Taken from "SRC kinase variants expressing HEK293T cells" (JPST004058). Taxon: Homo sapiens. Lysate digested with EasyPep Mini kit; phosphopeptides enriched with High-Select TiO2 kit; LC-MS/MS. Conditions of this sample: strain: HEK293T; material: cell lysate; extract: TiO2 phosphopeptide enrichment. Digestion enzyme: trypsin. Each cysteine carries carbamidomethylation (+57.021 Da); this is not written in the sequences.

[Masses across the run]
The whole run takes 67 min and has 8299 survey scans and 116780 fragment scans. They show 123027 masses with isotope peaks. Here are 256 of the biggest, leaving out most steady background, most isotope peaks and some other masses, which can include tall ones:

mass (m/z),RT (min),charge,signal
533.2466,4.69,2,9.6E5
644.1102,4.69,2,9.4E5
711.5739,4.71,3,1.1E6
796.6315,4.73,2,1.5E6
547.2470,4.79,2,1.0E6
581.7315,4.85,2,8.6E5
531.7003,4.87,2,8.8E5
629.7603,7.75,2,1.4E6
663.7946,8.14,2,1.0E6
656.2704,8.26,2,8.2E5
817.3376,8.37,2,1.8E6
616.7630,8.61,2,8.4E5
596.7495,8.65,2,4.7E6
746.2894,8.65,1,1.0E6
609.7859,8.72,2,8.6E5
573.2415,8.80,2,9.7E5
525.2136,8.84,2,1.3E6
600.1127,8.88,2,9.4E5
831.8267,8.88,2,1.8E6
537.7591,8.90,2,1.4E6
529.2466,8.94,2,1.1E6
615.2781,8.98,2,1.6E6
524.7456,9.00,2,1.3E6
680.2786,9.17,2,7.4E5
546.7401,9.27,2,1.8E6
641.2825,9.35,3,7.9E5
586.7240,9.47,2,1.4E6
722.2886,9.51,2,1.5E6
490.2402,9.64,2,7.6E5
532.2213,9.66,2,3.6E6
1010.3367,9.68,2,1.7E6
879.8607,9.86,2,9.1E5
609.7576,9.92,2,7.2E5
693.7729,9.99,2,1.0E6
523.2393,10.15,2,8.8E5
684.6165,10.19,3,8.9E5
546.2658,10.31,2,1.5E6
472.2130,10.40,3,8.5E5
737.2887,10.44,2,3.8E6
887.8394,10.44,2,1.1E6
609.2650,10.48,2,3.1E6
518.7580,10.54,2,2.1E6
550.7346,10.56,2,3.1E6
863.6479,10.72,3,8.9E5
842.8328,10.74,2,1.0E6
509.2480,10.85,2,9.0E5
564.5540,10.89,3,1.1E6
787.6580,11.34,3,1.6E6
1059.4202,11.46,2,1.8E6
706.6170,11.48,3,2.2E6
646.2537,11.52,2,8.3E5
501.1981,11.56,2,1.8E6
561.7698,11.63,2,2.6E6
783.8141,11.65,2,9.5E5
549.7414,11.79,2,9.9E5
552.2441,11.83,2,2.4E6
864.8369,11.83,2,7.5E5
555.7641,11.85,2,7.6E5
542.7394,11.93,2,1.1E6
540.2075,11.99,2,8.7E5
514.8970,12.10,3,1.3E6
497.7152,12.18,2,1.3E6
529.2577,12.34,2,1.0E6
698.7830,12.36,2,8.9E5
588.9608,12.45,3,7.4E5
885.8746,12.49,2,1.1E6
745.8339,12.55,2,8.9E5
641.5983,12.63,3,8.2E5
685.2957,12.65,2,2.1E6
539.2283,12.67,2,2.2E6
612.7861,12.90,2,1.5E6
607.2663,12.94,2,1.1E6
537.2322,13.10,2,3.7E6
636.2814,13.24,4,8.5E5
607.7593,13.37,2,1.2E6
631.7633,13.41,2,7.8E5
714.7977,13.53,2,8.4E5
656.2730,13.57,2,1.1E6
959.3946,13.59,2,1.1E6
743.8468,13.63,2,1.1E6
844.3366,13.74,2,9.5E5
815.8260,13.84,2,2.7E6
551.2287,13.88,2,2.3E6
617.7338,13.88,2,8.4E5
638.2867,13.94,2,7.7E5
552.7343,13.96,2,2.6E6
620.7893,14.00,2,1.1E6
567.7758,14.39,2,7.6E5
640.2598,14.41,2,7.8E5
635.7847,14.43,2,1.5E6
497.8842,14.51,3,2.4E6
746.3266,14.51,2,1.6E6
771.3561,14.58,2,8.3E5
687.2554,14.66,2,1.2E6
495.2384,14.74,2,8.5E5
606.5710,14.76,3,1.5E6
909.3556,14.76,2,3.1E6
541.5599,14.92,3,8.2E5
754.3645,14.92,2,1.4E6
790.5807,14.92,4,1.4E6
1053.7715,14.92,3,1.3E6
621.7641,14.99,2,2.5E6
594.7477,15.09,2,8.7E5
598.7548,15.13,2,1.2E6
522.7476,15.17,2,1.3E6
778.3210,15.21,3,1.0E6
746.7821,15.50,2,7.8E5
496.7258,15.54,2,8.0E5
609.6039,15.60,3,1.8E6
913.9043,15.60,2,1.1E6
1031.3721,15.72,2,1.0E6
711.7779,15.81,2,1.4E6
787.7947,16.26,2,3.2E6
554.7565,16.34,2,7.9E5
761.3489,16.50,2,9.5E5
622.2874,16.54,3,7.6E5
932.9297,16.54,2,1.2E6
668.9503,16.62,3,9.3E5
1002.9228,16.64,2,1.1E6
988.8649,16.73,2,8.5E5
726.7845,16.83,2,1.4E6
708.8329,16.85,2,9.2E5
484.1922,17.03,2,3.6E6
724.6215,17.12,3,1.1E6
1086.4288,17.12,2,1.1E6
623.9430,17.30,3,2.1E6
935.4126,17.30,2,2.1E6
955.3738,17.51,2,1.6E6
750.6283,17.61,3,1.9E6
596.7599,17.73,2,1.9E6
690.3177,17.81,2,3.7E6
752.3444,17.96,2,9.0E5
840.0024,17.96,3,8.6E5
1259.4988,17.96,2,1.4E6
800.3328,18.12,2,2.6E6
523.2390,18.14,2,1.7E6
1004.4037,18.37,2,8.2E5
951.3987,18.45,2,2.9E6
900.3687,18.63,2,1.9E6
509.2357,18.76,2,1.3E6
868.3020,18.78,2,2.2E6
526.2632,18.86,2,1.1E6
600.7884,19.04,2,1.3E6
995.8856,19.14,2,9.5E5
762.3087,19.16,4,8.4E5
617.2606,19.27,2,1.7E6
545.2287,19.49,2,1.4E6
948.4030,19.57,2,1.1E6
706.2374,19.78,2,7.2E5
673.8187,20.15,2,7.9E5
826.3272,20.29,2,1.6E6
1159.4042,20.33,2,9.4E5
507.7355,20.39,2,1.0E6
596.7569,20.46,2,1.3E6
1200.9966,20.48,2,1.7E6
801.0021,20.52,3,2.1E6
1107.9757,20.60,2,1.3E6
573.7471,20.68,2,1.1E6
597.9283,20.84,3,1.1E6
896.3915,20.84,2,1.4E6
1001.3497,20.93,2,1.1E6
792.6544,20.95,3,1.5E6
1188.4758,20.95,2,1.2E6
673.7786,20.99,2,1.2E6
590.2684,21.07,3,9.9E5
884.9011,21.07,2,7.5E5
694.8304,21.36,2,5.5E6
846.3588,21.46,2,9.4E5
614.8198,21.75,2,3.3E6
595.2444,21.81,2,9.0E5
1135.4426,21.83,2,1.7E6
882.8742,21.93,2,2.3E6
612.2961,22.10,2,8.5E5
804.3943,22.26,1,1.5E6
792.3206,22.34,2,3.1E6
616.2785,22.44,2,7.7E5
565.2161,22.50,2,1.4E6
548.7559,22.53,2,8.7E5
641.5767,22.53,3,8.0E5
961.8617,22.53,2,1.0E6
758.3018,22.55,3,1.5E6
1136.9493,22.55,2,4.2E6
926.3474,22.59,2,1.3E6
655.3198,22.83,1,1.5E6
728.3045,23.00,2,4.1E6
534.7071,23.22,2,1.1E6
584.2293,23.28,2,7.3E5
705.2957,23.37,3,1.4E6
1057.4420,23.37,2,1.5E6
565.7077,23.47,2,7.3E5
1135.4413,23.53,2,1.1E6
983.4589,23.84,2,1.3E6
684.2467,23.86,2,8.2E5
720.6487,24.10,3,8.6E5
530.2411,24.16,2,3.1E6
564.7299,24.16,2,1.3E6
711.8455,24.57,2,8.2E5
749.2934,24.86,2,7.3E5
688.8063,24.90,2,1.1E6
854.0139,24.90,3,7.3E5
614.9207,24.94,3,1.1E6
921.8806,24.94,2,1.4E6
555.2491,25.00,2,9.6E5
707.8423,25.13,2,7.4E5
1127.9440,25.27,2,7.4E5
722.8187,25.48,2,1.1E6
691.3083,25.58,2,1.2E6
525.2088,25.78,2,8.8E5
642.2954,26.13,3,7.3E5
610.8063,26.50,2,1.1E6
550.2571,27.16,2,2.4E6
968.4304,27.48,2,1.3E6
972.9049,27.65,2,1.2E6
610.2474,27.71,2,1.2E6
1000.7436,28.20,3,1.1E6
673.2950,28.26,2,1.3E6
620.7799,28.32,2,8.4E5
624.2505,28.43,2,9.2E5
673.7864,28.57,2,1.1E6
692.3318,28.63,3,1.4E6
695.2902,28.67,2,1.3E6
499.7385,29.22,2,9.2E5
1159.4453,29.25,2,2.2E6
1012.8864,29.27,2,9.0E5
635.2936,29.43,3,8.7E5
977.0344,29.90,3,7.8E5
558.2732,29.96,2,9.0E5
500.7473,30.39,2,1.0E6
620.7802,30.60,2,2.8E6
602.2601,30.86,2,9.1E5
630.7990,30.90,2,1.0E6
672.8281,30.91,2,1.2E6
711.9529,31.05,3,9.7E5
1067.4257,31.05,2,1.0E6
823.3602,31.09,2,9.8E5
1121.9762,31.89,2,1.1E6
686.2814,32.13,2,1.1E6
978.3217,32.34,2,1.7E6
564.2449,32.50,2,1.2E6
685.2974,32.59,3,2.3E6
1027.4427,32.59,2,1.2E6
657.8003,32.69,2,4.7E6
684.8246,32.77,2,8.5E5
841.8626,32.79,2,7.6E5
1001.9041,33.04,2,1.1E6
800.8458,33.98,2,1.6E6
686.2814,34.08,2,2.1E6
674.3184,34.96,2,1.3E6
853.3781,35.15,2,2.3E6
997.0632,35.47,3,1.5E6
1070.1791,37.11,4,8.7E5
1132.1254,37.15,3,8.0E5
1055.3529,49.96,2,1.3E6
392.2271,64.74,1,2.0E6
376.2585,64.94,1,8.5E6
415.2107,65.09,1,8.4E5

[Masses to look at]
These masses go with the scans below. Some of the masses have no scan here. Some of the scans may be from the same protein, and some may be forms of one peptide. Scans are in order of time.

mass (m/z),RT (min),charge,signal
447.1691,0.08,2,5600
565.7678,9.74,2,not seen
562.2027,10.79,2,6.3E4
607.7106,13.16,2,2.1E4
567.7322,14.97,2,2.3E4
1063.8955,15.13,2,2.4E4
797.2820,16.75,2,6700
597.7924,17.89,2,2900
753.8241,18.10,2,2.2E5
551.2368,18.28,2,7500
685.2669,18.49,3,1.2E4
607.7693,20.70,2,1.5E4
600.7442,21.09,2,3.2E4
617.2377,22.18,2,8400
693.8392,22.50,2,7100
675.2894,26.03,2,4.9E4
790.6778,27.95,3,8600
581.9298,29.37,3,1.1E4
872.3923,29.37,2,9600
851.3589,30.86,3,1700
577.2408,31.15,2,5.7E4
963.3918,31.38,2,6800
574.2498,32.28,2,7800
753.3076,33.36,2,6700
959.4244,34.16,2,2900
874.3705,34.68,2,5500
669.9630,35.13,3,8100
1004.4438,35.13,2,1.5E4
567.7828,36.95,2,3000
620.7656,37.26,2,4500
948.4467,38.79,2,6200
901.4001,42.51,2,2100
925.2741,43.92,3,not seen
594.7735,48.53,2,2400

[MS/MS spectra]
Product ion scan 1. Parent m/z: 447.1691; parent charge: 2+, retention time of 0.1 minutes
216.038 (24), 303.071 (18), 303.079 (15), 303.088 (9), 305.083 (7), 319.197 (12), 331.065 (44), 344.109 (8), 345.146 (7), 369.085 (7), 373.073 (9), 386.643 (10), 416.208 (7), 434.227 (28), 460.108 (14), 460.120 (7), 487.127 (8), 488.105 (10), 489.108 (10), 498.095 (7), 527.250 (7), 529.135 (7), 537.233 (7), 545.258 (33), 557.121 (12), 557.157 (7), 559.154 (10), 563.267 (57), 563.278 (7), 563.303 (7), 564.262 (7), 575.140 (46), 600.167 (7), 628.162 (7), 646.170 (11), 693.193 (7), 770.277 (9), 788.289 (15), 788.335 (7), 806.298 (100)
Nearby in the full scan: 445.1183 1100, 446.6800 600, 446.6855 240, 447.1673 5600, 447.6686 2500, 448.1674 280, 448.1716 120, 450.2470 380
Top candidate: SY(+79.97)EDATK
How sure: confident, 99%
Alternative assignments: none
Protein: Replication protein A 70 kDa DNA-binding subunit (RPA1, P27694)
Annotated peaks: 303.071 (a_2); 319.197 (y_3); 331.065 (b_2); 416.208 (y_4-18); 434.227 (y_4); 460.108 (b_3); 488.105 (Y(+79.97)ED internal); 545.258 (y_5-18); 557.121 (b_4-18); 563.267 (y_5); 575.140 (b_4); 628.162 (b_5-18); 646.170 (b_5); 788.289 (y_6-18); 806.298 (y_6)

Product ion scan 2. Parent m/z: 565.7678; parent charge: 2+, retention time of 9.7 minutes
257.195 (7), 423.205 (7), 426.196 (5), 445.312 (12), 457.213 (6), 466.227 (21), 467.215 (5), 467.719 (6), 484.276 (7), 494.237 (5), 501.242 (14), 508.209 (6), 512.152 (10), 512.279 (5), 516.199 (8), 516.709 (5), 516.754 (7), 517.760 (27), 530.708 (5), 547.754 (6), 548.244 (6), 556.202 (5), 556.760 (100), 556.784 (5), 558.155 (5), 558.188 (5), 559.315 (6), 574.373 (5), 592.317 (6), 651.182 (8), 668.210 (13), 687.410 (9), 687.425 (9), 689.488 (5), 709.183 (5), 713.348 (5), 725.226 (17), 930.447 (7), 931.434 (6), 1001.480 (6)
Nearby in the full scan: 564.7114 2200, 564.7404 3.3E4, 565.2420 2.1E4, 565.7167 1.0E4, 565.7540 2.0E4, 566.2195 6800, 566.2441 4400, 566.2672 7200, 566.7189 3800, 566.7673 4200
Top candidate: EAY(+79.97)NQGLKK
How sure: confident, 99%
Alternative assignments: none
Protein: Pre-mRNA-processing factor 6 (PRPF6, O94906)
Annotated peaks: 257.195 (y_2-18); 445.312 (y_4); 457.213 (y_7-17^2); 501.242 (y_8^2); 556.760 (prec-18^2); 558.155 (b_4); 668.210 (b_5-18); 687.410 (y_6); 725.226 (b_6-18); 930.447 (y_7); 1001.480 (y_8)

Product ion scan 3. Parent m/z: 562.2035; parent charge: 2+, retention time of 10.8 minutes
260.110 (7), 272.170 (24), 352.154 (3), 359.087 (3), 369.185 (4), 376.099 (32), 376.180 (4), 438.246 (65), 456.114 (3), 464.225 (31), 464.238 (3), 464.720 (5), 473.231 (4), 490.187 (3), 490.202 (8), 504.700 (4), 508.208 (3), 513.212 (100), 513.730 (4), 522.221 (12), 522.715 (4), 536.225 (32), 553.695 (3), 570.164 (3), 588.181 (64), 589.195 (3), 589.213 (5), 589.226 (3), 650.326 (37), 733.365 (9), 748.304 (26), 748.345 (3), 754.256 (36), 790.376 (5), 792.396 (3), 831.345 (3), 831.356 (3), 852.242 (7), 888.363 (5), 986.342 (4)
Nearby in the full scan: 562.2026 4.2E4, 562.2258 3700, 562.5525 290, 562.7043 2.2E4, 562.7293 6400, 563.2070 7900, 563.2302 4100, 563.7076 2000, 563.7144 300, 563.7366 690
Top candidate: HGT(+79.97)PDPS(+79.97)PR
How sure: confident, 99%
Alternative assignments: none
Protein: BUD13 homolog (BUD13, Q9BRD0)
Annotated peaks: 272.170 (y_2); 376.099 (b_3); 438.246 (y_4-98); 490.202 (b_5-98); 513.212 (prec-98^2); 536.225 (y_4); 553.695 (prec-17^2); 570.164 (b_5-18); 588.181 (b_5); 650.326 (y_6-98); 748.304 (y_6); 754.256 (b_7-98); 831.345 (y_7-98); 852.242 (b_7); 888.363 (y_8-98); 986.342 (y_8)

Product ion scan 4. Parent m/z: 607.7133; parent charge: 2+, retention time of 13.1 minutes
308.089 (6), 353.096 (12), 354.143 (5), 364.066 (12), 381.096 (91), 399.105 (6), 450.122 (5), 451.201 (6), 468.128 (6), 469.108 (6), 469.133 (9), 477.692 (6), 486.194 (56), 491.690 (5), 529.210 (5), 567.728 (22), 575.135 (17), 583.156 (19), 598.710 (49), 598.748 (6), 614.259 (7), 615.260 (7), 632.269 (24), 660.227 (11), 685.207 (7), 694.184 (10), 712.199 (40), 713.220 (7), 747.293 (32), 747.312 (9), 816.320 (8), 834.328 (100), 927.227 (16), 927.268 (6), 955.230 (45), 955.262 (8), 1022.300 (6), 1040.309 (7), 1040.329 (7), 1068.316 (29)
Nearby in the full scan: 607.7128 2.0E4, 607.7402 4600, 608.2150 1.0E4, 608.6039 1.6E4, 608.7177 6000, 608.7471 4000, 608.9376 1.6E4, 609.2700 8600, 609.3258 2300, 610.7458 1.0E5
Top candidate: Y(+79.97)HSDEY(+79.97)IK
How sure: confident, 99%
Alternative assignments: none
Protein: Histone deacetylase 2 (HDAC2, Q92769)
Annotated peaks: 353.096 (a_2); 381.096 (b_2); 450.122 (b_3-18); 468.128 (b_3); 469.108 (b_6-18^2); 486.194 (y_7^2); 575.135 (SDEY(+79.97) internal); 583.156 (b_4); 598.710 (prec-18^2); 614.259 (y_4-18); 632.269 (y_4); 694.184 (b_5-18); 712.199 (b_5); 747.293 (y_5); 816.320 (y_6-18); 834.328 (y_6); 927.227 (a_6); 955.230 (b_6); 1068.316 (b_7)

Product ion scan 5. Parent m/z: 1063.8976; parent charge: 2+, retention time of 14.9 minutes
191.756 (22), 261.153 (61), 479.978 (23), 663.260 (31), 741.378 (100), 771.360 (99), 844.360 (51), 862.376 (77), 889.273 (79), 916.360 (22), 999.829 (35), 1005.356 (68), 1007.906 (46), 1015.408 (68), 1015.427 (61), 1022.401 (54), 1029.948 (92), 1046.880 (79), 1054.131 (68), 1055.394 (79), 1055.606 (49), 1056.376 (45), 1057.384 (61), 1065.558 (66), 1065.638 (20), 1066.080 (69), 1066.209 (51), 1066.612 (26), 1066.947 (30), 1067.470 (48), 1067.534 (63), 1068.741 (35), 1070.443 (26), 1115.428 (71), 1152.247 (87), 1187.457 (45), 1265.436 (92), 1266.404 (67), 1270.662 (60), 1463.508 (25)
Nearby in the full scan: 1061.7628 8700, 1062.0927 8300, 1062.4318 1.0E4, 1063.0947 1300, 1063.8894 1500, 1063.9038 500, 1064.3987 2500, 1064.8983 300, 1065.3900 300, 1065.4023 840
Top candidate: KENCMY(+79.97)QACPTQDCNK
How sure: fairly confident, 90%
Alternative assignments: none
Protein: Replication protein A 70 kDa DNA-binding subunit (RPA1, P27694)
Annotated peaks: 261.153 (y_2); 663.260 (b_5); 844.360 (y_7-18); 862.376 (y_7); 889.273 (b_6-17); 999.829 (y_15^2); 1022.401 (y_8); 1055.394 (prec-17^2); 1265.436 (b_9); 1463.508 (b_11)

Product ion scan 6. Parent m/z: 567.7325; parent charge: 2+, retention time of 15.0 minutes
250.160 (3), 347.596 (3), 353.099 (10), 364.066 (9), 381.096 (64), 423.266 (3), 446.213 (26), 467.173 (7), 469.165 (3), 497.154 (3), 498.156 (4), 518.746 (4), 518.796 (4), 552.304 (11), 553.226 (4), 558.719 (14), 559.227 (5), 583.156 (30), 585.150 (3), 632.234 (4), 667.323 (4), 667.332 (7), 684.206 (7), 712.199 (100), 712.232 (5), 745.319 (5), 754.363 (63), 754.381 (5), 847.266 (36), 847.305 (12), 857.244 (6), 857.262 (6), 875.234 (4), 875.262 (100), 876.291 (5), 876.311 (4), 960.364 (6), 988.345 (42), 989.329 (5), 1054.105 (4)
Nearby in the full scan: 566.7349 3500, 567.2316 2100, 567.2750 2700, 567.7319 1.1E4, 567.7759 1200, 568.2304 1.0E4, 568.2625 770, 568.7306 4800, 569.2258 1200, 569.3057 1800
Compared with scan 4, this peptide measures about 79.96 Da lighter. Recurring here: that scan's b_2, b_4 and b_5. Moved by the same mass: that scan's b_6 to 875.262, b_7 to 988.345, y_4 to 552.304, y_5 to 667.332, y_6 to 754.363.
Top candidate: Y(+79.97)HSDEYIK
How sure: confident, 99%
Alternative assignments: none
Protein: Histone deacetylase 2 (HDAC2, Q92769)
Annotated peaks: 347.596 (b_5-18^2); 353.099 (a_2); 381.096 (b_2); 423.266 (y_3); 446.213 (y_7^2); 469.165 (HSDE internal); 518.746 (prec-98^2); 552.304 (y_4); 558.719 (prec-18^2); 583.156 (b_4); 667.332 (y_5); 684.206 (a_5); 712.199 (b_5); 754.363 (y_6); 847.266 (a_6); 857.244 (b_6-18); 875.262 (b_6); 988.345 (b_7)

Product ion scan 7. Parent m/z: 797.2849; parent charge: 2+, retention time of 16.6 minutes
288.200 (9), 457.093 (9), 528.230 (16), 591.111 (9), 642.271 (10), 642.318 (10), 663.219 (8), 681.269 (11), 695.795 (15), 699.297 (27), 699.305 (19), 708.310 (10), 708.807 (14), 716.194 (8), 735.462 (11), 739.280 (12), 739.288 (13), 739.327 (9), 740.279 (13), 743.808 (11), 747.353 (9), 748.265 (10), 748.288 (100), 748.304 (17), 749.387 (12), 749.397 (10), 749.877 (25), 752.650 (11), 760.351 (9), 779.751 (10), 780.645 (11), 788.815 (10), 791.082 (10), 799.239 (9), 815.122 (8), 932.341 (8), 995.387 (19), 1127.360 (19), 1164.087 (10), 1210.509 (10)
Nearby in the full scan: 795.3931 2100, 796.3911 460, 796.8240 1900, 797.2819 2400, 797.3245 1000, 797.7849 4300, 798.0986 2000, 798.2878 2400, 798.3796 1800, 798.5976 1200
Top candidate: HRS(+79.97)SDS(+79.97)DLS(+79.97)PPR
How sure: doubtful, 30%
Alternative assignments: HRSS(+79.97)DS(+79.97)DLS(+79.97)PPR [doubtful, 20%]
Protein: BUD13 homolog (BUD13, Q9BRD0), if the peptide is right
Annotated peaks for the leading candidate: 663.219 (b_5); 748.288 (prec-98^2); 1127.360 (b_9-98)

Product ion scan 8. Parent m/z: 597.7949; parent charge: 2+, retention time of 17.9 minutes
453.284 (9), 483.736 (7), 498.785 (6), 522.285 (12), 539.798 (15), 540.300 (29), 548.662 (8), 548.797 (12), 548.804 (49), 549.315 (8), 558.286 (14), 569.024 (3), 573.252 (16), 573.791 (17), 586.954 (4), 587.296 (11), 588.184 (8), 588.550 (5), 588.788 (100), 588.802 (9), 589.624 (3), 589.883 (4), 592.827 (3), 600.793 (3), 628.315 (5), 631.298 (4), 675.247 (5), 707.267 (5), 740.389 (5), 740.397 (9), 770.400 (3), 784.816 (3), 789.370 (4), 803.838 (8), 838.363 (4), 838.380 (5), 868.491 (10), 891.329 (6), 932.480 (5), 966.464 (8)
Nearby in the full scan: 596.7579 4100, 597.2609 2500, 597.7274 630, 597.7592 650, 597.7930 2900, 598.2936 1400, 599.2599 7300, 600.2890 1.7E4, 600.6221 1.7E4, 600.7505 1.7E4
Top candidate: EVKLS(+79.97)PEGQK
How sure: fairly confident, 90%
Alternative assignments: none
Protein: Tripartite motif-containing protein 5 (TRIM5, Q9C035)
Annotated peaks: 483.736 (y_8^2); 548.804 (prec-98^2); 558.286 (y_5); 588.788 (prec-18^2); 707.267 (y_6-18); 740.397 (y_7-98); 838.363 (y_7); 868.491 (y_8-98); 966.464 (y_8)

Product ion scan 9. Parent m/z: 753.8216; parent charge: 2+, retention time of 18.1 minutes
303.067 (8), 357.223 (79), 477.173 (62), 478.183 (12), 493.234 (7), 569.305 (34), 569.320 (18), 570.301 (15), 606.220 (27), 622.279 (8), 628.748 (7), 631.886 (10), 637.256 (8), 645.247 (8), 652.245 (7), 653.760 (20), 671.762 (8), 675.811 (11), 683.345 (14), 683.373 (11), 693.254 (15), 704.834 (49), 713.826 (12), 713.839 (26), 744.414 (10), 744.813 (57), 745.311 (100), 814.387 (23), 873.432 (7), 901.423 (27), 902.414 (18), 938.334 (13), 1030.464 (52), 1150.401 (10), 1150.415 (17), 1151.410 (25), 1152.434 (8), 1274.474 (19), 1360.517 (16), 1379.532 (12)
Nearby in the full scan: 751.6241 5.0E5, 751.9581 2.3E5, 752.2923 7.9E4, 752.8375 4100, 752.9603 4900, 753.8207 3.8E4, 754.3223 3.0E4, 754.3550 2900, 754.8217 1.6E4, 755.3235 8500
Top candidate: SIRPDNMSEY(+79.97)SK
How sure: confident, 99%
Alternative assignments: none
Protein: Histone deacetylase 2 (HDAC2, Q92769) (or a close relative)
Annotated peaks: 357.223 (b_3); 477.173 (y_3); 569.305 (b_5); 606.220 (y_4); 628.748 (b_10-17^2); 637.256 (b_10^2); 645.247 (y_10-17^2); 653.760 (y_10^2); 671.762 (b_11-18^2); 683.345 (b_6); 693.254 (y_5); 704.834 (prec-98^2); 744.813 (prec-18^2); 745.311 (prec-17^2); 814.387 (b_7); 873.432 (a_8); 901.423 (b_8); 938.334 (y_7); 1030.464 (b_9); 1150.415 (y_9); 1360.517 (b_11)

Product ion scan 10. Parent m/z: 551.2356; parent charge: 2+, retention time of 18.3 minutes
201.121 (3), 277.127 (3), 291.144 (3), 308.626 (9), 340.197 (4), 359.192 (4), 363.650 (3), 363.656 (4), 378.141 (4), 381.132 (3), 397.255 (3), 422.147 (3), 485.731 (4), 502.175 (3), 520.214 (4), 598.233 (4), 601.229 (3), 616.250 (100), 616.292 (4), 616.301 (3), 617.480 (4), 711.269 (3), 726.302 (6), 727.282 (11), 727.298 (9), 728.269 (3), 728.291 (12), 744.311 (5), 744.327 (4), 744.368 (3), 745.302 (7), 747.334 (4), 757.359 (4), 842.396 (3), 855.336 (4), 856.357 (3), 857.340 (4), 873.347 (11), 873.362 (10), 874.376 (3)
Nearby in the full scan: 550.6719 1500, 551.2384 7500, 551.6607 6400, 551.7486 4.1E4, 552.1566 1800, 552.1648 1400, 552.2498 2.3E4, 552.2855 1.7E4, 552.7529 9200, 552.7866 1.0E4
Top candidate: DLEQPTY(+79.97)R
How sure: fairly confident, 90%
Alternative assignments: none
Protein: Tight junction protein 1 (TJP1, Q07157)
Annotated peaks: 201.121 (a_2); 308.626 (y_4^2); 363.650 (y_5-18^2); 502.175 (y_3-17); 598.233 (y_4-18); 616.250 (y_4); 726.302 (y_5-18); 727.282 (y_5-17); 744.311 (y_5); 855.336 (y_6-18); 873.347 (y_6)

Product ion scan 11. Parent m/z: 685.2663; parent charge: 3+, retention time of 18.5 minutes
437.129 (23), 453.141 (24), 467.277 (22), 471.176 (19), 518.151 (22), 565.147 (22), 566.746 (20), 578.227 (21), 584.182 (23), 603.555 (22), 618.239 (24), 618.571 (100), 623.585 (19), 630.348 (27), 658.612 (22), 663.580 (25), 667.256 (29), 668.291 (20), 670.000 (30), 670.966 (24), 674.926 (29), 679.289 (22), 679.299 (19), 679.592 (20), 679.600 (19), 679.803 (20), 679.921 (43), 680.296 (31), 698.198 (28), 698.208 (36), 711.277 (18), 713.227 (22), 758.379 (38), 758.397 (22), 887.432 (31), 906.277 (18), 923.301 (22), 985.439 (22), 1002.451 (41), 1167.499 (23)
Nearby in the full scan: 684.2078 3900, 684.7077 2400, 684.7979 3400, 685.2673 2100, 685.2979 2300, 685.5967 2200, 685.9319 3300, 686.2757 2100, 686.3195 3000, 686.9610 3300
Top candidate: SNHY(+79.97)DPEEDEEYYRK
How sure: leaning, 75%
Alternative assignments: S(+79.97)NHYDPEEDEEYYRK [doubtful, 10%]
Protein: Tight junction protein 1 (TJP1, Q07157)
Annotated peaks for the leading candidate: 453.141 (b_7-18^2); 471.176 (DPEE internal); 518.151 (b_8-17^2); 565.147 (b_4-17); 584.182 (b_9^2); 618.239 (y_13^3); 679.299 (y_10^2); 679.592 (prec-17^3); 679.803 (y_10^2+i); 679.921 (prec-17^3+i); 713.227 (b_11^2); 758.379 (y_5); 887.432 (y_6); 906.277 (b_7-17); 923.301 (b_7); 985.439 (y_7-17); 1002.451 (y_7)

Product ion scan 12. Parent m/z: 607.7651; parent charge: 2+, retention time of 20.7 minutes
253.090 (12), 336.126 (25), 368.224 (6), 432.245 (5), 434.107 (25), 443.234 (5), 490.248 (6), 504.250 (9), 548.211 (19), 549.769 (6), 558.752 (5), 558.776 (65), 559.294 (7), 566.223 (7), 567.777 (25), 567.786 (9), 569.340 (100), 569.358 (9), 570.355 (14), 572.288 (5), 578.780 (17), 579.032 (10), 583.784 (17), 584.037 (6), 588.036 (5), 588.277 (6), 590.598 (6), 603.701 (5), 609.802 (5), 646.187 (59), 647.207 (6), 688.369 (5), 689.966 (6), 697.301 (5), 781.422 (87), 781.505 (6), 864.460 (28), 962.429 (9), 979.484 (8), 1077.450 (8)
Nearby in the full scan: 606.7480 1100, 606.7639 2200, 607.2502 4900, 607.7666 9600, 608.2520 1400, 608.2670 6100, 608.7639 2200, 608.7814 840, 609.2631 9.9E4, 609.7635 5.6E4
Top candidate: HDT(+79.97)PDPSPLR
How sure: fairly confident, 90%
Alternative assignments: none
Protein: BUD13 homolog (BUD13, Q9BRD0)
Annotated peaks: 253.090 (b_2); 336.126 (b_3-98); 368.224 (y_3-17); 434.107 (b_3); 490.248 (y_9-98^2); 548.211 (b_5-98); 558.776 (prec-98^2); 569.340 (y_5); 646.187 (b_5); 781.422 (y_7); 864.460 (y_8-98); 962.429 (y_8); 979.484 (y_9-98); 1077.450 (y_9)

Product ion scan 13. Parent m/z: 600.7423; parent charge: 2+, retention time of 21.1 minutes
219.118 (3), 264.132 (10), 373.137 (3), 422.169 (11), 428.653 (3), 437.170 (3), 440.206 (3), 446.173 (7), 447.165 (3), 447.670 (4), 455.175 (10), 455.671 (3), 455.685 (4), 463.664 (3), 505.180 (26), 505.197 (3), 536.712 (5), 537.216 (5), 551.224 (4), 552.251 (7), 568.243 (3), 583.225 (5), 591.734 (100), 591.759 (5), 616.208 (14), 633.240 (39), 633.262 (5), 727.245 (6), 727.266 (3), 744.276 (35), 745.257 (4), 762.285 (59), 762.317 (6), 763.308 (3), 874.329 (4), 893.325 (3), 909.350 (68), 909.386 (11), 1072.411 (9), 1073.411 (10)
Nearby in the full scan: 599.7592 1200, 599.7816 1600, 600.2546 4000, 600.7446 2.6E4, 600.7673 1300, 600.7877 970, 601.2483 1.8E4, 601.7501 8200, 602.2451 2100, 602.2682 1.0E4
Top candidate: QYFEQY(+79.97)SR
How sure: confident, 99%
Alternative assignments: none
Protein: Tight junction protein 1 (TJP1, Q07157)
Annotated peaks: 264.132 (a_2); 373.137 (y_5-17^2); 422.169 (b_3-17); 446.173 (y_6-18^2); 455.175 (y_6^2); 505.180 (y_3); 536.712 (y_7^2); 537.216 (y_7^2+i); 568.243 (b_4); 591.734 (prec-18^2); 616.208 (y_4-17); 633.240 (y_4); 744.276 (y_5-18); 745.257 (y_5-17); 762.285 (y_5); 909.350 (y_6); 1072.411 (y_7); 1073.411 (y_7+i)

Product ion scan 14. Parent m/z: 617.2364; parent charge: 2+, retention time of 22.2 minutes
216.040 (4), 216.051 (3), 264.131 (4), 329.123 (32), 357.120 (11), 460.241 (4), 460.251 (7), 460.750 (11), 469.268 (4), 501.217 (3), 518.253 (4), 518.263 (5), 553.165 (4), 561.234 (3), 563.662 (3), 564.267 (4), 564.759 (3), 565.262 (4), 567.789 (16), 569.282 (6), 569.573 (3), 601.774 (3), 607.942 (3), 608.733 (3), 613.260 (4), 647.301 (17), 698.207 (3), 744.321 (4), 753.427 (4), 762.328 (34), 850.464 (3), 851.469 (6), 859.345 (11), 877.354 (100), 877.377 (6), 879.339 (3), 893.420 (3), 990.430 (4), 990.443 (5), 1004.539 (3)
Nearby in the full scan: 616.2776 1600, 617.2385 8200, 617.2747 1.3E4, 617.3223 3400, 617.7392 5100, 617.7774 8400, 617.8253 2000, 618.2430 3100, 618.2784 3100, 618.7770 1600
Top candidate: Y(+79.97)IDDEDLDR
How sure: confident, 99%
Alternative assignments: none
Protein: BUD13 homolog (BUD13, Q9BRD0)
Annotated peaks: 216.040 (a_1); 329.123 (a_2); 357.120 (b_2); 518.253 (y_4); 608.733 (prec-17^2); 647.301 (y_5); 698.207 (b_5-18); 744.321 (y_6-18); 762.328 (y_6); 859.345 (y_7-18); 877.354 (y_7); 990.443 (y_8)

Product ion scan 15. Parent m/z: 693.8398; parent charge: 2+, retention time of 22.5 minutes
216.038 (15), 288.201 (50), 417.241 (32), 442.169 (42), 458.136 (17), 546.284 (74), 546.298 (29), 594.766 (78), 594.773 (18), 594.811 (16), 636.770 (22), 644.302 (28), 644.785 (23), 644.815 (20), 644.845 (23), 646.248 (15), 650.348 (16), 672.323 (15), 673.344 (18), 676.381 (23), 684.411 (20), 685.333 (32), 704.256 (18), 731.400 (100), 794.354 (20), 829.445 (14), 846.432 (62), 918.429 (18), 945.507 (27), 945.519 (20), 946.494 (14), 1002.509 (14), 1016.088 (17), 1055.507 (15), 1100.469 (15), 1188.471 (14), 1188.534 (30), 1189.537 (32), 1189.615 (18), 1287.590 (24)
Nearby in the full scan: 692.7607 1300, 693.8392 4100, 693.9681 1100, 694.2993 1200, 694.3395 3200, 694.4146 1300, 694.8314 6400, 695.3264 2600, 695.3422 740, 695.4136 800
Top candidate: VVY(+79.97)VDGKEEIR
How sure: confident, 99%
Alternative assignments: none
Protein: Fas apoptotic inhibitory molecule 1 (FAIM, Q9NVQ4)
Annotated peaks: 288.201 (y_2); 417.241 (y_3); 442.169 (b_3); 546.284 (y_4); 594.766 (y_9^2); 644.302 (y_10^2); 644.845 (prec-98^2); 685.333 (prec-17^2); 731.400 (y_6); 846.432 (y_7); 945.507 (y_8); 1188.534 (y_9); 1189.537 (y_9+i); 1287.590 (y_10)

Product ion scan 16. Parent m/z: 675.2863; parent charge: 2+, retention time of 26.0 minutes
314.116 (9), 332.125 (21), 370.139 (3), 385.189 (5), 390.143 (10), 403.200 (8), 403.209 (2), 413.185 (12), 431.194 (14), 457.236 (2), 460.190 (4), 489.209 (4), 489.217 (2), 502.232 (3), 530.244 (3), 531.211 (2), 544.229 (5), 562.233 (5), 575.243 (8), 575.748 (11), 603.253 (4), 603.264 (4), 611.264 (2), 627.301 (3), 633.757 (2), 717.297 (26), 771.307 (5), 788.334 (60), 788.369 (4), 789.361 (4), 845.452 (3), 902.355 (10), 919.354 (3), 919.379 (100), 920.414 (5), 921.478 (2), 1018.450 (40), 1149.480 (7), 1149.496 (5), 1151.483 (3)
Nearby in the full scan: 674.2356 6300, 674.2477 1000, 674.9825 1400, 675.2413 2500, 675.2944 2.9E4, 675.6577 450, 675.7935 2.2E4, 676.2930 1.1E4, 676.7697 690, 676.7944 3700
Top candidate: EAMVMANNVY(+79.97)K
How sure: confident, 99%
Alternative assignments: none
Protein: Anaphase-promoting complex subunit 7 (ANAPC7, Q9UJX3)
Annotated peaks: 314.116 (b_3-18); 332.125 (b_3); 390.143 (y_2); 403.200 (a_4); 413.185 (b_4-18); 431.194 (b_4); 460.190 (y_7^2); 489.209 (y_3); 544.229 (b_5-18); 562.233 (b_5); 575.243 (y_9^2); 575.748 (y_9^2+i); 603.253 (y_4); 717.297 (y_5); 771.307 (y_6-17); 788.334 (y_6); 902.355 (y_7-17); 919.379 (y_7); 1018.450 (y_8); 1149.480 (y_9)

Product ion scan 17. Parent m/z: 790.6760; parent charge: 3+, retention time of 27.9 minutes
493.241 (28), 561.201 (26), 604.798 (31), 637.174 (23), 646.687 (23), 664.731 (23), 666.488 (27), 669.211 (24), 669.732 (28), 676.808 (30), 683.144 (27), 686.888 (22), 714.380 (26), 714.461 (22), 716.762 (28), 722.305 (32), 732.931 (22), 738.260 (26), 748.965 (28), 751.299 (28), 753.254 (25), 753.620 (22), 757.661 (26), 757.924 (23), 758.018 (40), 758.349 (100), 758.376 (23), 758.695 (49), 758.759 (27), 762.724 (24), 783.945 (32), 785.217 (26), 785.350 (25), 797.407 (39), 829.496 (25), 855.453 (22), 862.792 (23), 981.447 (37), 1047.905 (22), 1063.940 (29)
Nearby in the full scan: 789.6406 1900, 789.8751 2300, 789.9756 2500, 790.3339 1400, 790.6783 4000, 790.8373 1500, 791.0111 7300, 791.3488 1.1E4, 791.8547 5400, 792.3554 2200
Top candidate: unassigned

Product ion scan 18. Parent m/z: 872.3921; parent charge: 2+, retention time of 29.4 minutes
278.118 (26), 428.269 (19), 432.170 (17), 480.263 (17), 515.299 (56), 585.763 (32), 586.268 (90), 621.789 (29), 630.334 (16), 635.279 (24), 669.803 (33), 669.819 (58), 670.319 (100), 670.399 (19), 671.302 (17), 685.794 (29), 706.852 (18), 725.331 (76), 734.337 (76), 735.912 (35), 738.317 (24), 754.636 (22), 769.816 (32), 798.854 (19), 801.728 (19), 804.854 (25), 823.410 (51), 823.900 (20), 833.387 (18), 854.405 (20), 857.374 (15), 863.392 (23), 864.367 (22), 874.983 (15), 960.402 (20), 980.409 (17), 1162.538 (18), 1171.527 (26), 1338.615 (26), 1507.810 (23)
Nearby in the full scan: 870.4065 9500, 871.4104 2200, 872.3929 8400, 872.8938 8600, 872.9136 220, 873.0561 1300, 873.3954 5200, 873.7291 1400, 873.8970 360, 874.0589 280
Top candidate: FEEPAPLSY(+79.97)DSRPR
How sure: fairly confident, 85%
Alternative assignments: FEEPAPLS(+79.97)YDSRPR [doubtful, 15%]
Protein: Tight junction protein 1 (TJP1, Q07157)
Annotated peaks for the leading candidate: 428.269 (y_3); 515.299 (y_4); 585.763 (y_9^2); 630.334 (y_5); 669.819 (y_11^2); 671.302 (b_6); 725.331 (y_12-18^2); 734.337 (y_12^2); 798.854 (y_13^2); 823.410 (prec-98^2); 863.392 (prec-18^2); 960.402 (y_7); 1338.615 (y_11)

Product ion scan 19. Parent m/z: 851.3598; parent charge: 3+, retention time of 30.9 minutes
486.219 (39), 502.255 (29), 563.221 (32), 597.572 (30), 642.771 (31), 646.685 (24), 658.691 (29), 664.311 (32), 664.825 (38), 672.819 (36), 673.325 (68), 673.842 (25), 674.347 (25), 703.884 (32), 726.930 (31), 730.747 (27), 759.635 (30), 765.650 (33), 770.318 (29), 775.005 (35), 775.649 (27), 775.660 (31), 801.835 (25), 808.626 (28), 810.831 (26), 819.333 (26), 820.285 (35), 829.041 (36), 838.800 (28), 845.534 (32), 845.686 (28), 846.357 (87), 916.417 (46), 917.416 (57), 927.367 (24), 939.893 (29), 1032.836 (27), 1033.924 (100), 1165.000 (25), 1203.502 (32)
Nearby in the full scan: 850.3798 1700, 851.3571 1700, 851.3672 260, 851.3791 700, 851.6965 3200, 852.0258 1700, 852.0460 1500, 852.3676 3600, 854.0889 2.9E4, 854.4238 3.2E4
Top candidate: DLEQPTY(+79.97)RYESSSYTDQFSR
How sure: doubtful, 20%
Alternative assignments: DLEQPTYRY(+79.97)ESSSYTDQFSR [doubtful, 15%]; DLEQPTYRYESSS(+79.97)YTDQFSR [doubtful, 5%]; DLEQPTYRYES(+79.97)SSYTDQFSR [doubtful, 5%]
Protein: Tight junction protein 1 (TJP1, Q07157), if the peptide is right
Annotated peaks for the leading candidate: 486.219 (b_4); 845.686 (prec-17^3); 916.417 (y_7); 927.367 (b_7); 1033.924 (y_16^2)

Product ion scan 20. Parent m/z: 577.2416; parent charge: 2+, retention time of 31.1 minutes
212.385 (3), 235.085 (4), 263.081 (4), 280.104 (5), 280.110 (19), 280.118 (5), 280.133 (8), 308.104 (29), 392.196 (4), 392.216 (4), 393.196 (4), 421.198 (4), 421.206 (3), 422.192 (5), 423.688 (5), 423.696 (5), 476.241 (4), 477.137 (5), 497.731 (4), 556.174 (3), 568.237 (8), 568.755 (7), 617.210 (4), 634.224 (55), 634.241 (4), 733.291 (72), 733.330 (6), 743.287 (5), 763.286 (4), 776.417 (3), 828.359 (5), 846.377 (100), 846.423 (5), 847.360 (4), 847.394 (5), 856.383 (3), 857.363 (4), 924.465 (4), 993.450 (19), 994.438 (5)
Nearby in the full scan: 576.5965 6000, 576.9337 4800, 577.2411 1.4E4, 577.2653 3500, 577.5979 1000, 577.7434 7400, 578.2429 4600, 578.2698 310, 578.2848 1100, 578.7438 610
Top candidate: CFLVY(+79.97)SER
How sure: confident, 99%
Alternative assignments: none
Protein: Isoform 2 of Ribonucleoprotein PTB-binding 1 (RAVER1, Q8IY67-2) (or a close relative)
Annotated peaks: 280.110 (a_2); 308.104 (b_2); 393.196 (a_3); 421.198 (b_3); 423.688 (y_6^2); 568.237 (prec-18^2); 634.224 (y_4); 733.291 (y_5); 763.286 (b_5); 828.359 (y_6-18); 846.377 (y_6); 993.450 (y_7)

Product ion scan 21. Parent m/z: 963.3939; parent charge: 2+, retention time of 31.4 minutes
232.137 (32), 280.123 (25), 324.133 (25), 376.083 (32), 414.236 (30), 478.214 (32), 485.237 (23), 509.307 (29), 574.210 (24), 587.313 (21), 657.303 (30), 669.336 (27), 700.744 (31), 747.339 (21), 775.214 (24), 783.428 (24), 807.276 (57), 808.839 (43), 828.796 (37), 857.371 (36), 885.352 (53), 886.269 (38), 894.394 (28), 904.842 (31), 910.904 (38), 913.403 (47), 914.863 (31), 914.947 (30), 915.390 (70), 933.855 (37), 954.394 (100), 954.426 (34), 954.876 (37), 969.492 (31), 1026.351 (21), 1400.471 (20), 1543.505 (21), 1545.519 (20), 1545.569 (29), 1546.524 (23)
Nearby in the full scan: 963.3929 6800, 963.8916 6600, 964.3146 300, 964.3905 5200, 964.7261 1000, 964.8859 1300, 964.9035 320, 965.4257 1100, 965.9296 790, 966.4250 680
Top candidate: VGLIGSCTNSSY(+79.97)EDMGR
How sure: tentative, 40%
Alternative assignments: VGLIGSCTNSS(+79.97)YEDMGR [doubtful, 25%]; VGLIGSCTNS(+79.97)SYEDMGR [doubtful, 20%]; VGLIGSCT(+79.97)NSSYEDMGR [doubtful, 5%]
Protein: Aconitate hydratase, mitochondrial (ACO2, Q99798)
Annotated peaks for the leading candidate: 232.137 (y_2); 478.214 (y_4); 509.307 (b_6-18); 669.336 (b_7-18); 828.796 (y_14^2); 885.352 (y_15^2); 904.842 (y_16-18^2); 954.394 (prec-18^2); 954.876 (prec-17^2); 1543.505 (y_13); 1545.569 (b_14-18)

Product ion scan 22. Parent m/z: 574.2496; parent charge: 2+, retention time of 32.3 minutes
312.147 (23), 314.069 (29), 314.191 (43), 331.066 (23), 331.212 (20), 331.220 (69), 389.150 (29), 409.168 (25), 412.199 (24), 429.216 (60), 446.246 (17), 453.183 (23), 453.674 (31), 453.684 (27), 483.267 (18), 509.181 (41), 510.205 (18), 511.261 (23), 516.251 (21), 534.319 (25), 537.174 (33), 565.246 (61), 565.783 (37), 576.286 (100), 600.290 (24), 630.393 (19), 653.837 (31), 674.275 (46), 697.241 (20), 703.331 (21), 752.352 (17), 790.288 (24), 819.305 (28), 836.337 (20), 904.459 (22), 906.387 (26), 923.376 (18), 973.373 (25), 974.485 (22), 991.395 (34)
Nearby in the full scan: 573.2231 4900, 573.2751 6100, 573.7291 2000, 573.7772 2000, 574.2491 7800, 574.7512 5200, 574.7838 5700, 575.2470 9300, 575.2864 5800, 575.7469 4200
Top candidate: (-17.03)-QLSY(+79.97)FDRR
How sure: confident, 99%
Alternative assignments: none
Protein: Tight junction protein 1 (TJP1, Q07157)
Annotated peaks: 314.191 (y_2-17); 331.066 (SY(+79.97) internal); 331.220 (y_2); 429.216 (y_3-17); 446.246 (y_3); 453.183 (y_6-18^2); 537.174 (b_4-18); 565.246 (prec-18^2); 576.286 (y_4-17); 836.337 (y_5); 923.376 (y_6); 973.373 (b_7)

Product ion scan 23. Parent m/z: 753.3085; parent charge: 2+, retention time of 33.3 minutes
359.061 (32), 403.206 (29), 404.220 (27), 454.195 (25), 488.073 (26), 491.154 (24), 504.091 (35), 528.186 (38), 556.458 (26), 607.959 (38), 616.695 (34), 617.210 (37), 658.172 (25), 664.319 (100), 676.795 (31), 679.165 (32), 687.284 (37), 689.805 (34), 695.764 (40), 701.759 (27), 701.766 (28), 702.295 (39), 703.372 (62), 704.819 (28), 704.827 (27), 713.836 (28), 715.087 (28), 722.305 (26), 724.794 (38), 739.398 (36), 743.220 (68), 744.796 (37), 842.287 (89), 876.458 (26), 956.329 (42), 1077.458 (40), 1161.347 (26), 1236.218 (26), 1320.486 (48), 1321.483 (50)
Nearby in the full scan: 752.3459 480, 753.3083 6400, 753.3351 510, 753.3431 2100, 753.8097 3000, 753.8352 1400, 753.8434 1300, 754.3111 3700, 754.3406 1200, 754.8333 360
Top candidate: GKY(+79.97)Y(+79.97)AVNFPMR
How sure: confident, 99%
Alternative assignments: none
Protein: Histone deacetylase 2 (HDAC2, Q92769)
Annotated peaks: 403.206 (y_3); 528.186 (Y(+79.97)AVN internal); 664.319 (y_5); 724.794 (y_10^2); 743.220 (b_5); 744.796 (prec-17^2); 842.287 (b_6); 956.329 (b_7); 1077.458 (y_8); 1320.486 (y_9); 1321.483 (y_9+i)

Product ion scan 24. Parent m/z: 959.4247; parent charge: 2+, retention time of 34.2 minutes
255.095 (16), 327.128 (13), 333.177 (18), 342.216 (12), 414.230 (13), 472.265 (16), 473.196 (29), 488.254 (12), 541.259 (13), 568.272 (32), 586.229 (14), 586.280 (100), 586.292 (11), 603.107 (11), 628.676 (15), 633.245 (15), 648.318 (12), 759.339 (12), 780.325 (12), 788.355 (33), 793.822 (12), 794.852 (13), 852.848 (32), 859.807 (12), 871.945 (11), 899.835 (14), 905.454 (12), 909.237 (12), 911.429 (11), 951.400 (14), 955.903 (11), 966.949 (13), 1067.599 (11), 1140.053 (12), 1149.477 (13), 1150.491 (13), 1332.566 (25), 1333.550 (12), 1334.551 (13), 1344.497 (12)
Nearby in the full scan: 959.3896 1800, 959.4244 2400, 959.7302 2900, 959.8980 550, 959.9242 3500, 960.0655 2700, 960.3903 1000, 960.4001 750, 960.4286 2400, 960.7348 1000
Top candidate: GDTALGAPSAPEAFY(+79.97)AGSR
How sure: tentative, 50%
Alternative assignments: GDTALGAPSAPEAFYAGS(+79.97)R [doubtful, 5%]
Protein: RNA-binding protein MEX3D (MEX3D, Q86XN8), if the peptide is right
Annotated peaks for the leading candidate: 327.128 (b_4-18); 568.272 (b_7-18); 586.280 (b_7); 633.245 (y_5); 1332.566 (y_12)

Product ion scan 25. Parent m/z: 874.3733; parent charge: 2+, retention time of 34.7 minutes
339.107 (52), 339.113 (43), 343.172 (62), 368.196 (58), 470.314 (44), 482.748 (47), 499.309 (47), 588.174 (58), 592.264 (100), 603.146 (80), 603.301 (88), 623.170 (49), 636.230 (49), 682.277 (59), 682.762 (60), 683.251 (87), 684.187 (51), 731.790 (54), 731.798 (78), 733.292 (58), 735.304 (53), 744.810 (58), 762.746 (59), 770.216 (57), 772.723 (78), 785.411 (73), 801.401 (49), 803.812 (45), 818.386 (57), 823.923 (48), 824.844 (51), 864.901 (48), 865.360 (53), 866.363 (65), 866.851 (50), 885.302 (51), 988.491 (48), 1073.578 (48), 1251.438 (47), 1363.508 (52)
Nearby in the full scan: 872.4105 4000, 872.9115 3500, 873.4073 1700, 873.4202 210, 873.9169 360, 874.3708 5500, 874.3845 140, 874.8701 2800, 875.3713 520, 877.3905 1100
Top candidate: WVVIGDENY(+79.97)GEGSSR
How sure: tentative, 55%
Alternative assignments: none
Protein: Aconitate hydratase, mitochondrial (ACO2, Q99798), if the peptide is right
Annotated peaks: 592.264 (y_6); 731.798 (y_13^2); 865.360 (prec-18^2); 1363.508 (y_12)

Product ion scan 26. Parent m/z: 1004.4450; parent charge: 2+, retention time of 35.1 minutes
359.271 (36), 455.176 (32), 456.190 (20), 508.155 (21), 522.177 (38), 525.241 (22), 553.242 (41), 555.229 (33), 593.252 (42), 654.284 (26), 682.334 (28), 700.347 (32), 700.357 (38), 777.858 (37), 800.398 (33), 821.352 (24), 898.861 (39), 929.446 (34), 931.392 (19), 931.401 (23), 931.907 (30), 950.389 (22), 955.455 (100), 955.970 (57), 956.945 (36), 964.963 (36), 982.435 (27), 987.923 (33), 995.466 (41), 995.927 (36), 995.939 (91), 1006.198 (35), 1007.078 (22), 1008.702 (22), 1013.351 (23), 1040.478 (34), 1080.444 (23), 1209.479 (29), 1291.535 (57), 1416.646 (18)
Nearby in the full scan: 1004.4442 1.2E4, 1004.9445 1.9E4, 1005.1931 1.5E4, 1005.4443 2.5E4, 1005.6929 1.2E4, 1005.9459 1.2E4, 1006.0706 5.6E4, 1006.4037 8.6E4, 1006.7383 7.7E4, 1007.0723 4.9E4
Top candidate: VIY(+79.97)HLDEEETPY(+79.97)LVK
How sure: fairly confident, 90%
Alternative assignments: VIY(+79.97)HLDEEET(+79.97)PYLVK [doubtful, 10%]
Protein: Segment polarity protein dishevelled homolog DVL-2 (DVL2, O14641)
Annotated peaks for the leading candidate: 359.271 (y_3); 456.190 (b_3); 553.242 (PY(+79.97)LV internal); 593.252 (b_4); 682.334 (y_5-17); 800.398 (y_6); 821.352 (b_6); 929.446 (y_7); 931.392 (b_14^2); 950.389 (b_7); 955.455 (prec-98^2); 995.927 (prec-17^2); 1040.478 (y_8-18); 1291.535 (b_10-18)

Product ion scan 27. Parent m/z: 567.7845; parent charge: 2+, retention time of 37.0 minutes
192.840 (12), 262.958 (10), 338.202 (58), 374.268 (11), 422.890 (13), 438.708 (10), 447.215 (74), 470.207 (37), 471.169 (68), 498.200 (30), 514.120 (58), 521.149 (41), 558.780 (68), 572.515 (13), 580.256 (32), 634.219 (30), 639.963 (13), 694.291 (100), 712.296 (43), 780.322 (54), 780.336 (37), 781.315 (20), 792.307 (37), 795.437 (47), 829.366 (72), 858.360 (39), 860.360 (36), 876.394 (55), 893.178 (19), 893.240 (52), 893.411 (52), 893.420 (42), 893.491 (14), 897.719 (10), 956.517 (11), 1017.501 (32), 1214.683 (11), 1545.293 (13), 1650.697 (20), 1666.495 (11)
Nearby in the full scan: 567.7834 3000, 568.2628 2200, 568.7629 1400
Top candidate: QILY(+79.97)NYLK
How sure: fairly confident, 90%
Alternative assignments: none
Protein: Cingulin-like protein 1 (CGNL1, Q0VF96)
Annotated peaks: 338.202 (b_3-17); 438.708 (y_6-17^2); 447.215 (y_6^2); 470.207 (ILY(+79.97) internal); 558.780 (prec-18^2); 580.256 (b_4-18); 694.291 (b_5-18); 712.296 (b_5); 780.336 (y_5); 858.360 (b_6-17); 876.394 (y_6-17); 893.420 (y_6)

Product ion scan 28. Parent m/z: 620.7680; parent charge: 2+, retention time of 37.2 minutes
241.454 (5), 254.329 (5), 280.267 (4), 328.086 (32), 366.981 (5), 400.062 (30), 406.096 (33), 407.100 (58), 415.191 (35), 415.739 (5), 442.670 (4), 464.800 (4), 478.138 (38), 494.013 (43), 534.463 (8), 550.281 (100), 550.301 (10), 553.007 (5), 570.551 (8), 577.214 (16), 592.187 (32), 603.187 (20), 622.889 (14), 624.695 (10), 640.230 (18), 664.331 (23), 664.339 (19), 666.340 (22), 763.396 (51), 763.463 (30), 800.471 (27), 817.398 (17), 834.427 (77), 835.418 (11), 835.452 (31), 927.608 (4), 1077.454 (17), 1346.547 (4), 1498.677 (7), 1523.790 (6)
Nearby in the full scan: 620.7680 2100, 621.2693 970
Relative to scan 23, the neutral mass is about 265.08 Da lighter. Recurring here: that scan's y_5 and y_8. Moved by the same mass: scan 23's b_5 to 478.138 (b_3 here), b_6 to 577.214 (b_4 here).
Top candidate: YY(+79.97)AVNFPMR
How sure: fairly confident, 90%
Alternative assignments: Y(+79.97)YAVNFPMR [doubtful, 10%]
Protein: Histone deacetylase 2 (HDAC2, Q92769)
Annotated peaks for the leading candidate: 407.100 (b_2); 478.138 (b_3); 550.281 (y_4); 577.214 (b_4); 664.331 (y_5); 763.396 (y_6); 817.398 (y_7-17); 834.427 (y_7); 1077.454 (y_8)

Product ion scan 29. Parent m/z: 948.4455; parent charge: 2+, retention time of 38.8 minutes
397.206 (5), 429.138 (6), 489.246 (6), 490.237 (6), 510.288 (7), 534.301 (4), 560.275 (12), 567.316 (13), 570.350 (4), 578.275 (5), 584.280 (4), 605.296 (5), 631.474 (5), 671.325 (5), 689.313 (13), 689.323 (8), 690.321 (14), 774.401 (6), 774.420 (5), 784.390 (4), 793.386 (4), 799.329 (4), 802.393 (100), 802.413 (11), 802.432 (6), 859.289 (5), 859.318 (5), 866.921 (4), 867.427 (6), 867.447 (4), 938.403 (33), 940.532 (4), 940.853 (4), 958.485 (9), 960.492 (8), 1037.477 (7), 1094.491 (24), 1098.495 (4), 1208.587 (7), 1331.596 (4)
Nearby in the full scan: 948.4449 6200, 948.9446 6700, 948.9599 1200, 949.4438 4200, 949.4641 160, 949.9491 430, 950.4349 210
Top candidate: YEPVAEIGVGAY(+79.97)GTVYK
How sure: fairly confident, 95%
Alternative assignments: none
Protein: Cyclin-dependent kinase 4 (CDK4, P11802)
Annotated peaks: 397.206 (EPVA internal); 510.288 (y_4); 560.275 (b_5); 567.316 (y_5); 689.313 (b_6); 774.401 (a_7); 784.390 (b_7-18); 793.386 (y_15-18^2); 802.393 (b_7); 866.921 (y_16^2); 867.427 (y_16^2+i); 938.403 (y_8); 958.485 (b_9); 1037.477 (y_9); 1094.491 (y_10)

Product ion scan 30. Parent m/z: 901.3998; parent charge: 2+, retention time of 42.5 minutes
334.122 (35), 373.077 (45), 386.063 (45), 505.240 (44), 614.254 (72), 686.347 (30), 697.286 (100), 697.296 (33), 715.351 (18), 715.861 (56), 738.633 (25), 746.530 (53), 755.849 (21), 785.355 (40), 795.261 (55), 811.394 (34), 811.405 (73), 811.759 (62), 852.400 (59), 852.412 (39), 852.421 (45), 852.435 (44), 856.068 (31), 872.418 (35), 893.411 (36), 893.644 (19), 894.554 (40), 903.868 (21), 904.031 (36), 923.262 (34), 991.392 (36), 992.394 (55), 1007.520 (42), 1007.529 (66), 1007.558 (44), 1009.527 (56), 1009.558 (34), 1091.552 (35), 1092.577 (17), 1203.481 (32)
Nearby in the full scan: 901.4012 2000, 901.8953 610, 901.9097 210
Top candidate: Y(+79.97)EKLT(+79.97)PVPDSFFAK
How sure: fairly confident, 90%
Alternative assignments: none
Protein: Pre-mRNA-processing factor 6 (PRPF6, O94906)
Annotated peaks: 373.077 (b_2); 614.254 (b_4); 697.296 (b_5-98); 715.351 (y_12^2); 795.261 (b_5); 811.394 (y_7); 852.412 (prec-98^2); 893.411 (b_7-98); 991.392 (b_7); 1007.520 (y_9); 1203.481 (b_9)

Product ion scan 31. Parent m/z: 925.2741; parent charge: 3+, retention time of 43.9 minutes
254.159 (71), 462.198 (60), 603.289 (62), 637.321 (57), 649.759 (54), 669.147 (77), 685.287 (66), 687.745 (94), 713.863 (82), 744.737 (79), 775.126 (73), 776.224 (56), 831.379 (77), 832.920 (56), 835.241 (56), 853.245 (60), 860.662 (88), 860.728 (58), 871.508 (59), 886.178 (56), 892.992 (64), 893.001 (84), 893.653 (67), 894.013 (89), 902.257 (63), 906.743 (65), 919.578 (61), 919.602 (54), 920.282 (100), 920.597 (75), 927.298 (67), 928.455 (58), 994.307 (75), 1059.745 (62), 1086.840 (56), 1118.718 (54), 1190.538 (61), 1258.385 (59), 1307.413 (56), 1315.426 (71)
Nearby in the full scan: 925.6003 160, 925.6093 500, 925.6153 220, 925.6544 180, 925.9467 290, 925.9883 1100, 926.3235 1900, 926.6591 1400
Top candidate: no peptide assigned

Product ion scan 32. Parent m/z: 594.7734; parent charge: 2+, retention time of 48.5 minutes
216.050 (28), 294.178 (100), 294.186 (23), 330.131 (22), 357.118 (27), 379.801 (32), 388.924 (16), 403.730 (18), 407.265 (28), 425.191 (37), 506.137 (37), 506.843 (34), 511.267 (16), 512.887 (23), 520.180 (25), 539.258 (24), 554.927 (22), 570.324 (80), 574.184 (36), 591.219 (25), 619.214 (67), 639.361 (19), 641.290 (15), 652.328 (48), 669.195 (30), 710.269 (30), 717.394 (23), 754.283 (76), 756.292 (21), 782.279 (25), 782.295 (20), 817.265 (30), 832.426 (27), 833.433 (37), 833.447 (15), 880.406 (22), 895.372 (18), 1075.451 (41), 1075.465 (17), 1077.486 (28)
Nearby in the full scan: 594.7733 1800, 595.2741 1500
Top candidate: LY(+79.97)DFYLFK
How sure: confident, 99%
Alternative assignments: none
Protein: Transcriptional regulator QRICH1 (QRICH1, Q2TAL8)
Annotated peaks: 294.178 (y_2); 357.118 (b_2); 407.265 (y_3); 570.324 (y_4); 591.219 (a_4); 619.214 (b_4); 669.195 (Y(+79.97)DFY internal); 717.394 (y_5); 754.283 (a_5); 782.279 (b_5); 832.426 (y_6); 895.372 (b_6); 1075.451 (y_7)

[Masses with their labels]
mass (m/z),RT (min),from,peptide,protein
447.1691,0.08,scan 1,SY(+79.97)EDATK,RPA1
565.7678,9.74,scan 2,EAY(+79.97)NQGLKK,PRPF6
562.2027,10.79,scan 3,HGT(+79.97)PDPS(+79.97)PR,BUD13
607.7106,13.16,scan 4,Y(+79.97)HSDEY(+79.97)IK,HDAC2
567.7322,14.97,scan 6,Y(+79.97)HSDEYIK,HDAC2
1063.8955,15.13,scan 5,KENCMY(+79.97)QACPTQDCNK,RPA1
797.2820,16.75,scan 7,HRS(+79.97)SDS(+79.97)DLS(+79.97)PPR (only a guess),"BUD13, if the peptide is right"
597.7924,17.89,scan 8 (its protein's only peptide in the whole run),EVKLS(+79.97)PEGQK,TRIM5 (rests on one peptide)
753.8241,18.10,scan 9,SIRPDNMSEY(+79.97)SK,HDAC2 (or a close relative)
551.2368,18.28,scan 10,DLEQPTY(+79.97)R,TJP1
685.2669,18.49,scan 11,SNHY(+79.97)DPEEDEEYYRK (site uncertain),TJP1
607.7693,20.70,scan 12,HDT(+79.97)PDPSPLR,BUD13
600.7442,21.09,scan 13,QYFEQY(+79.97)SR,TJP1
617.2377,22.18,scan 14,Y(+79.97)IDDEDLDR,BUD13
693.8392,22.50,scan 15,VVY(+79.97)VDGKEEIR,FAIM
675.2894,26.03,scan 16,EAMVMANNVY(+79.97)K,ANAPC7
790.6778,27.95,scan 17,unassigned,-
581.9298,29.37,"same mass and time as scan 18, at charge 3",FEEPAPLSY(+79.97)DSRPR (site uncertain),TJP1
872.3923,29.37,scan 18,FEEPAPLSY(+79.97)DSRPR (site uncertain),TJP1
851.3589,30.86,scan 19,DLEQPTY(+79.97)RYESSSYTDQFSR (only a guess),"TJP1, if the peptide is right"
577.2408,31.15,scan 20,CFLVY(+79.97)SER,RAVER1 (or a close relative)
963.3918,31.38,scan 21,VGLIGSCTNSSY(+79.97)EDMGR (site uncertain),ACO2
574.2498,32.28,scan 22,(-17.03)-QLSY(+79.97)FDRR,TJP1
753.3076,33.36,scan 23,GKY(+79.97)Y(+79.97)AVNFPMR,HDAC2
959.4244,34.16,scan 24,GDTALGAPSAPEAFY(+79.97)AGSR (uncertain),"MEX3D, if the peptide is right"
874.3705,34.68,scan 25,WVVIGDENY(+79.97)GEGSSR (uncertain),"ACO2, if the peptide is right"
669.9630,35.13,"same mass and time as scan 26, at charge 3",VIY(+79.97)HLDEEETPY(+79.97)LVK (site uncertain),DVL2
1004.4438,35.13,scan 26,VIY(+79.97)HLDEEETPY(+79.97)LVK (site uncertain),DVL2
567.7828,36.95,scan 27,QILY(+79.97)NYLK,CGNL1
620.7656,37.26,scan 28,YY(+79.97)AVNFPMR (site uncertain),HDAC2
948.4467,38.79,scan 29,YEPVAEIGVGAY(+79.97)GTVYK,CDK4
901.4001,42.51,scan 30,Y(+79.97)EKLT(+79.97)PVPDSFFAK,PRPF6
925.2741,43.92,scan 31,unassigned,-
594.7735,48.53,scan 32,LY(+79.97)DFYLFK,QRICH1

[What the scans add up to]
- Scans 1 and 5: 2 peptides of Replication protein A 70 kDa DNA-binding subunit (RPA1, P27694). These scans cover residues 325-331 and 473-488 of its 616 residues.
- Scans 2 and 30: 2 peptides of Pre-mRNA-processing factor 6 (PRPF6, O94906). These scans cover residues 176-189 and 730-738 of its 941 residues.
- Scans 3, 12 and 14: 3 peptides of BUD13 homolog (BUD13, Q9BRD0). These scans cover residues 133-141, 157-166 and 525-533 of its 619 residues. Scan 7 may belong here too.
- Scans 4, 6, 9, 23 and 28: 4 peptides of Histone deacetylase 2 (HDAC2, Q92769). These scans cover residues 68-75, 79-90 and 220-230 of its 488 residues. 1 of the peptides could also come from a close relative.
- Scans 10, 11, 13, 18 and 22: 5 peptides of Tight junction protein 1 (TJP1, Q07157). These scans cover residues 1053-1060, 1132-1145, 1190-1197 and 1343-1365 of its 1748 residues. Scan 19 may belong here too.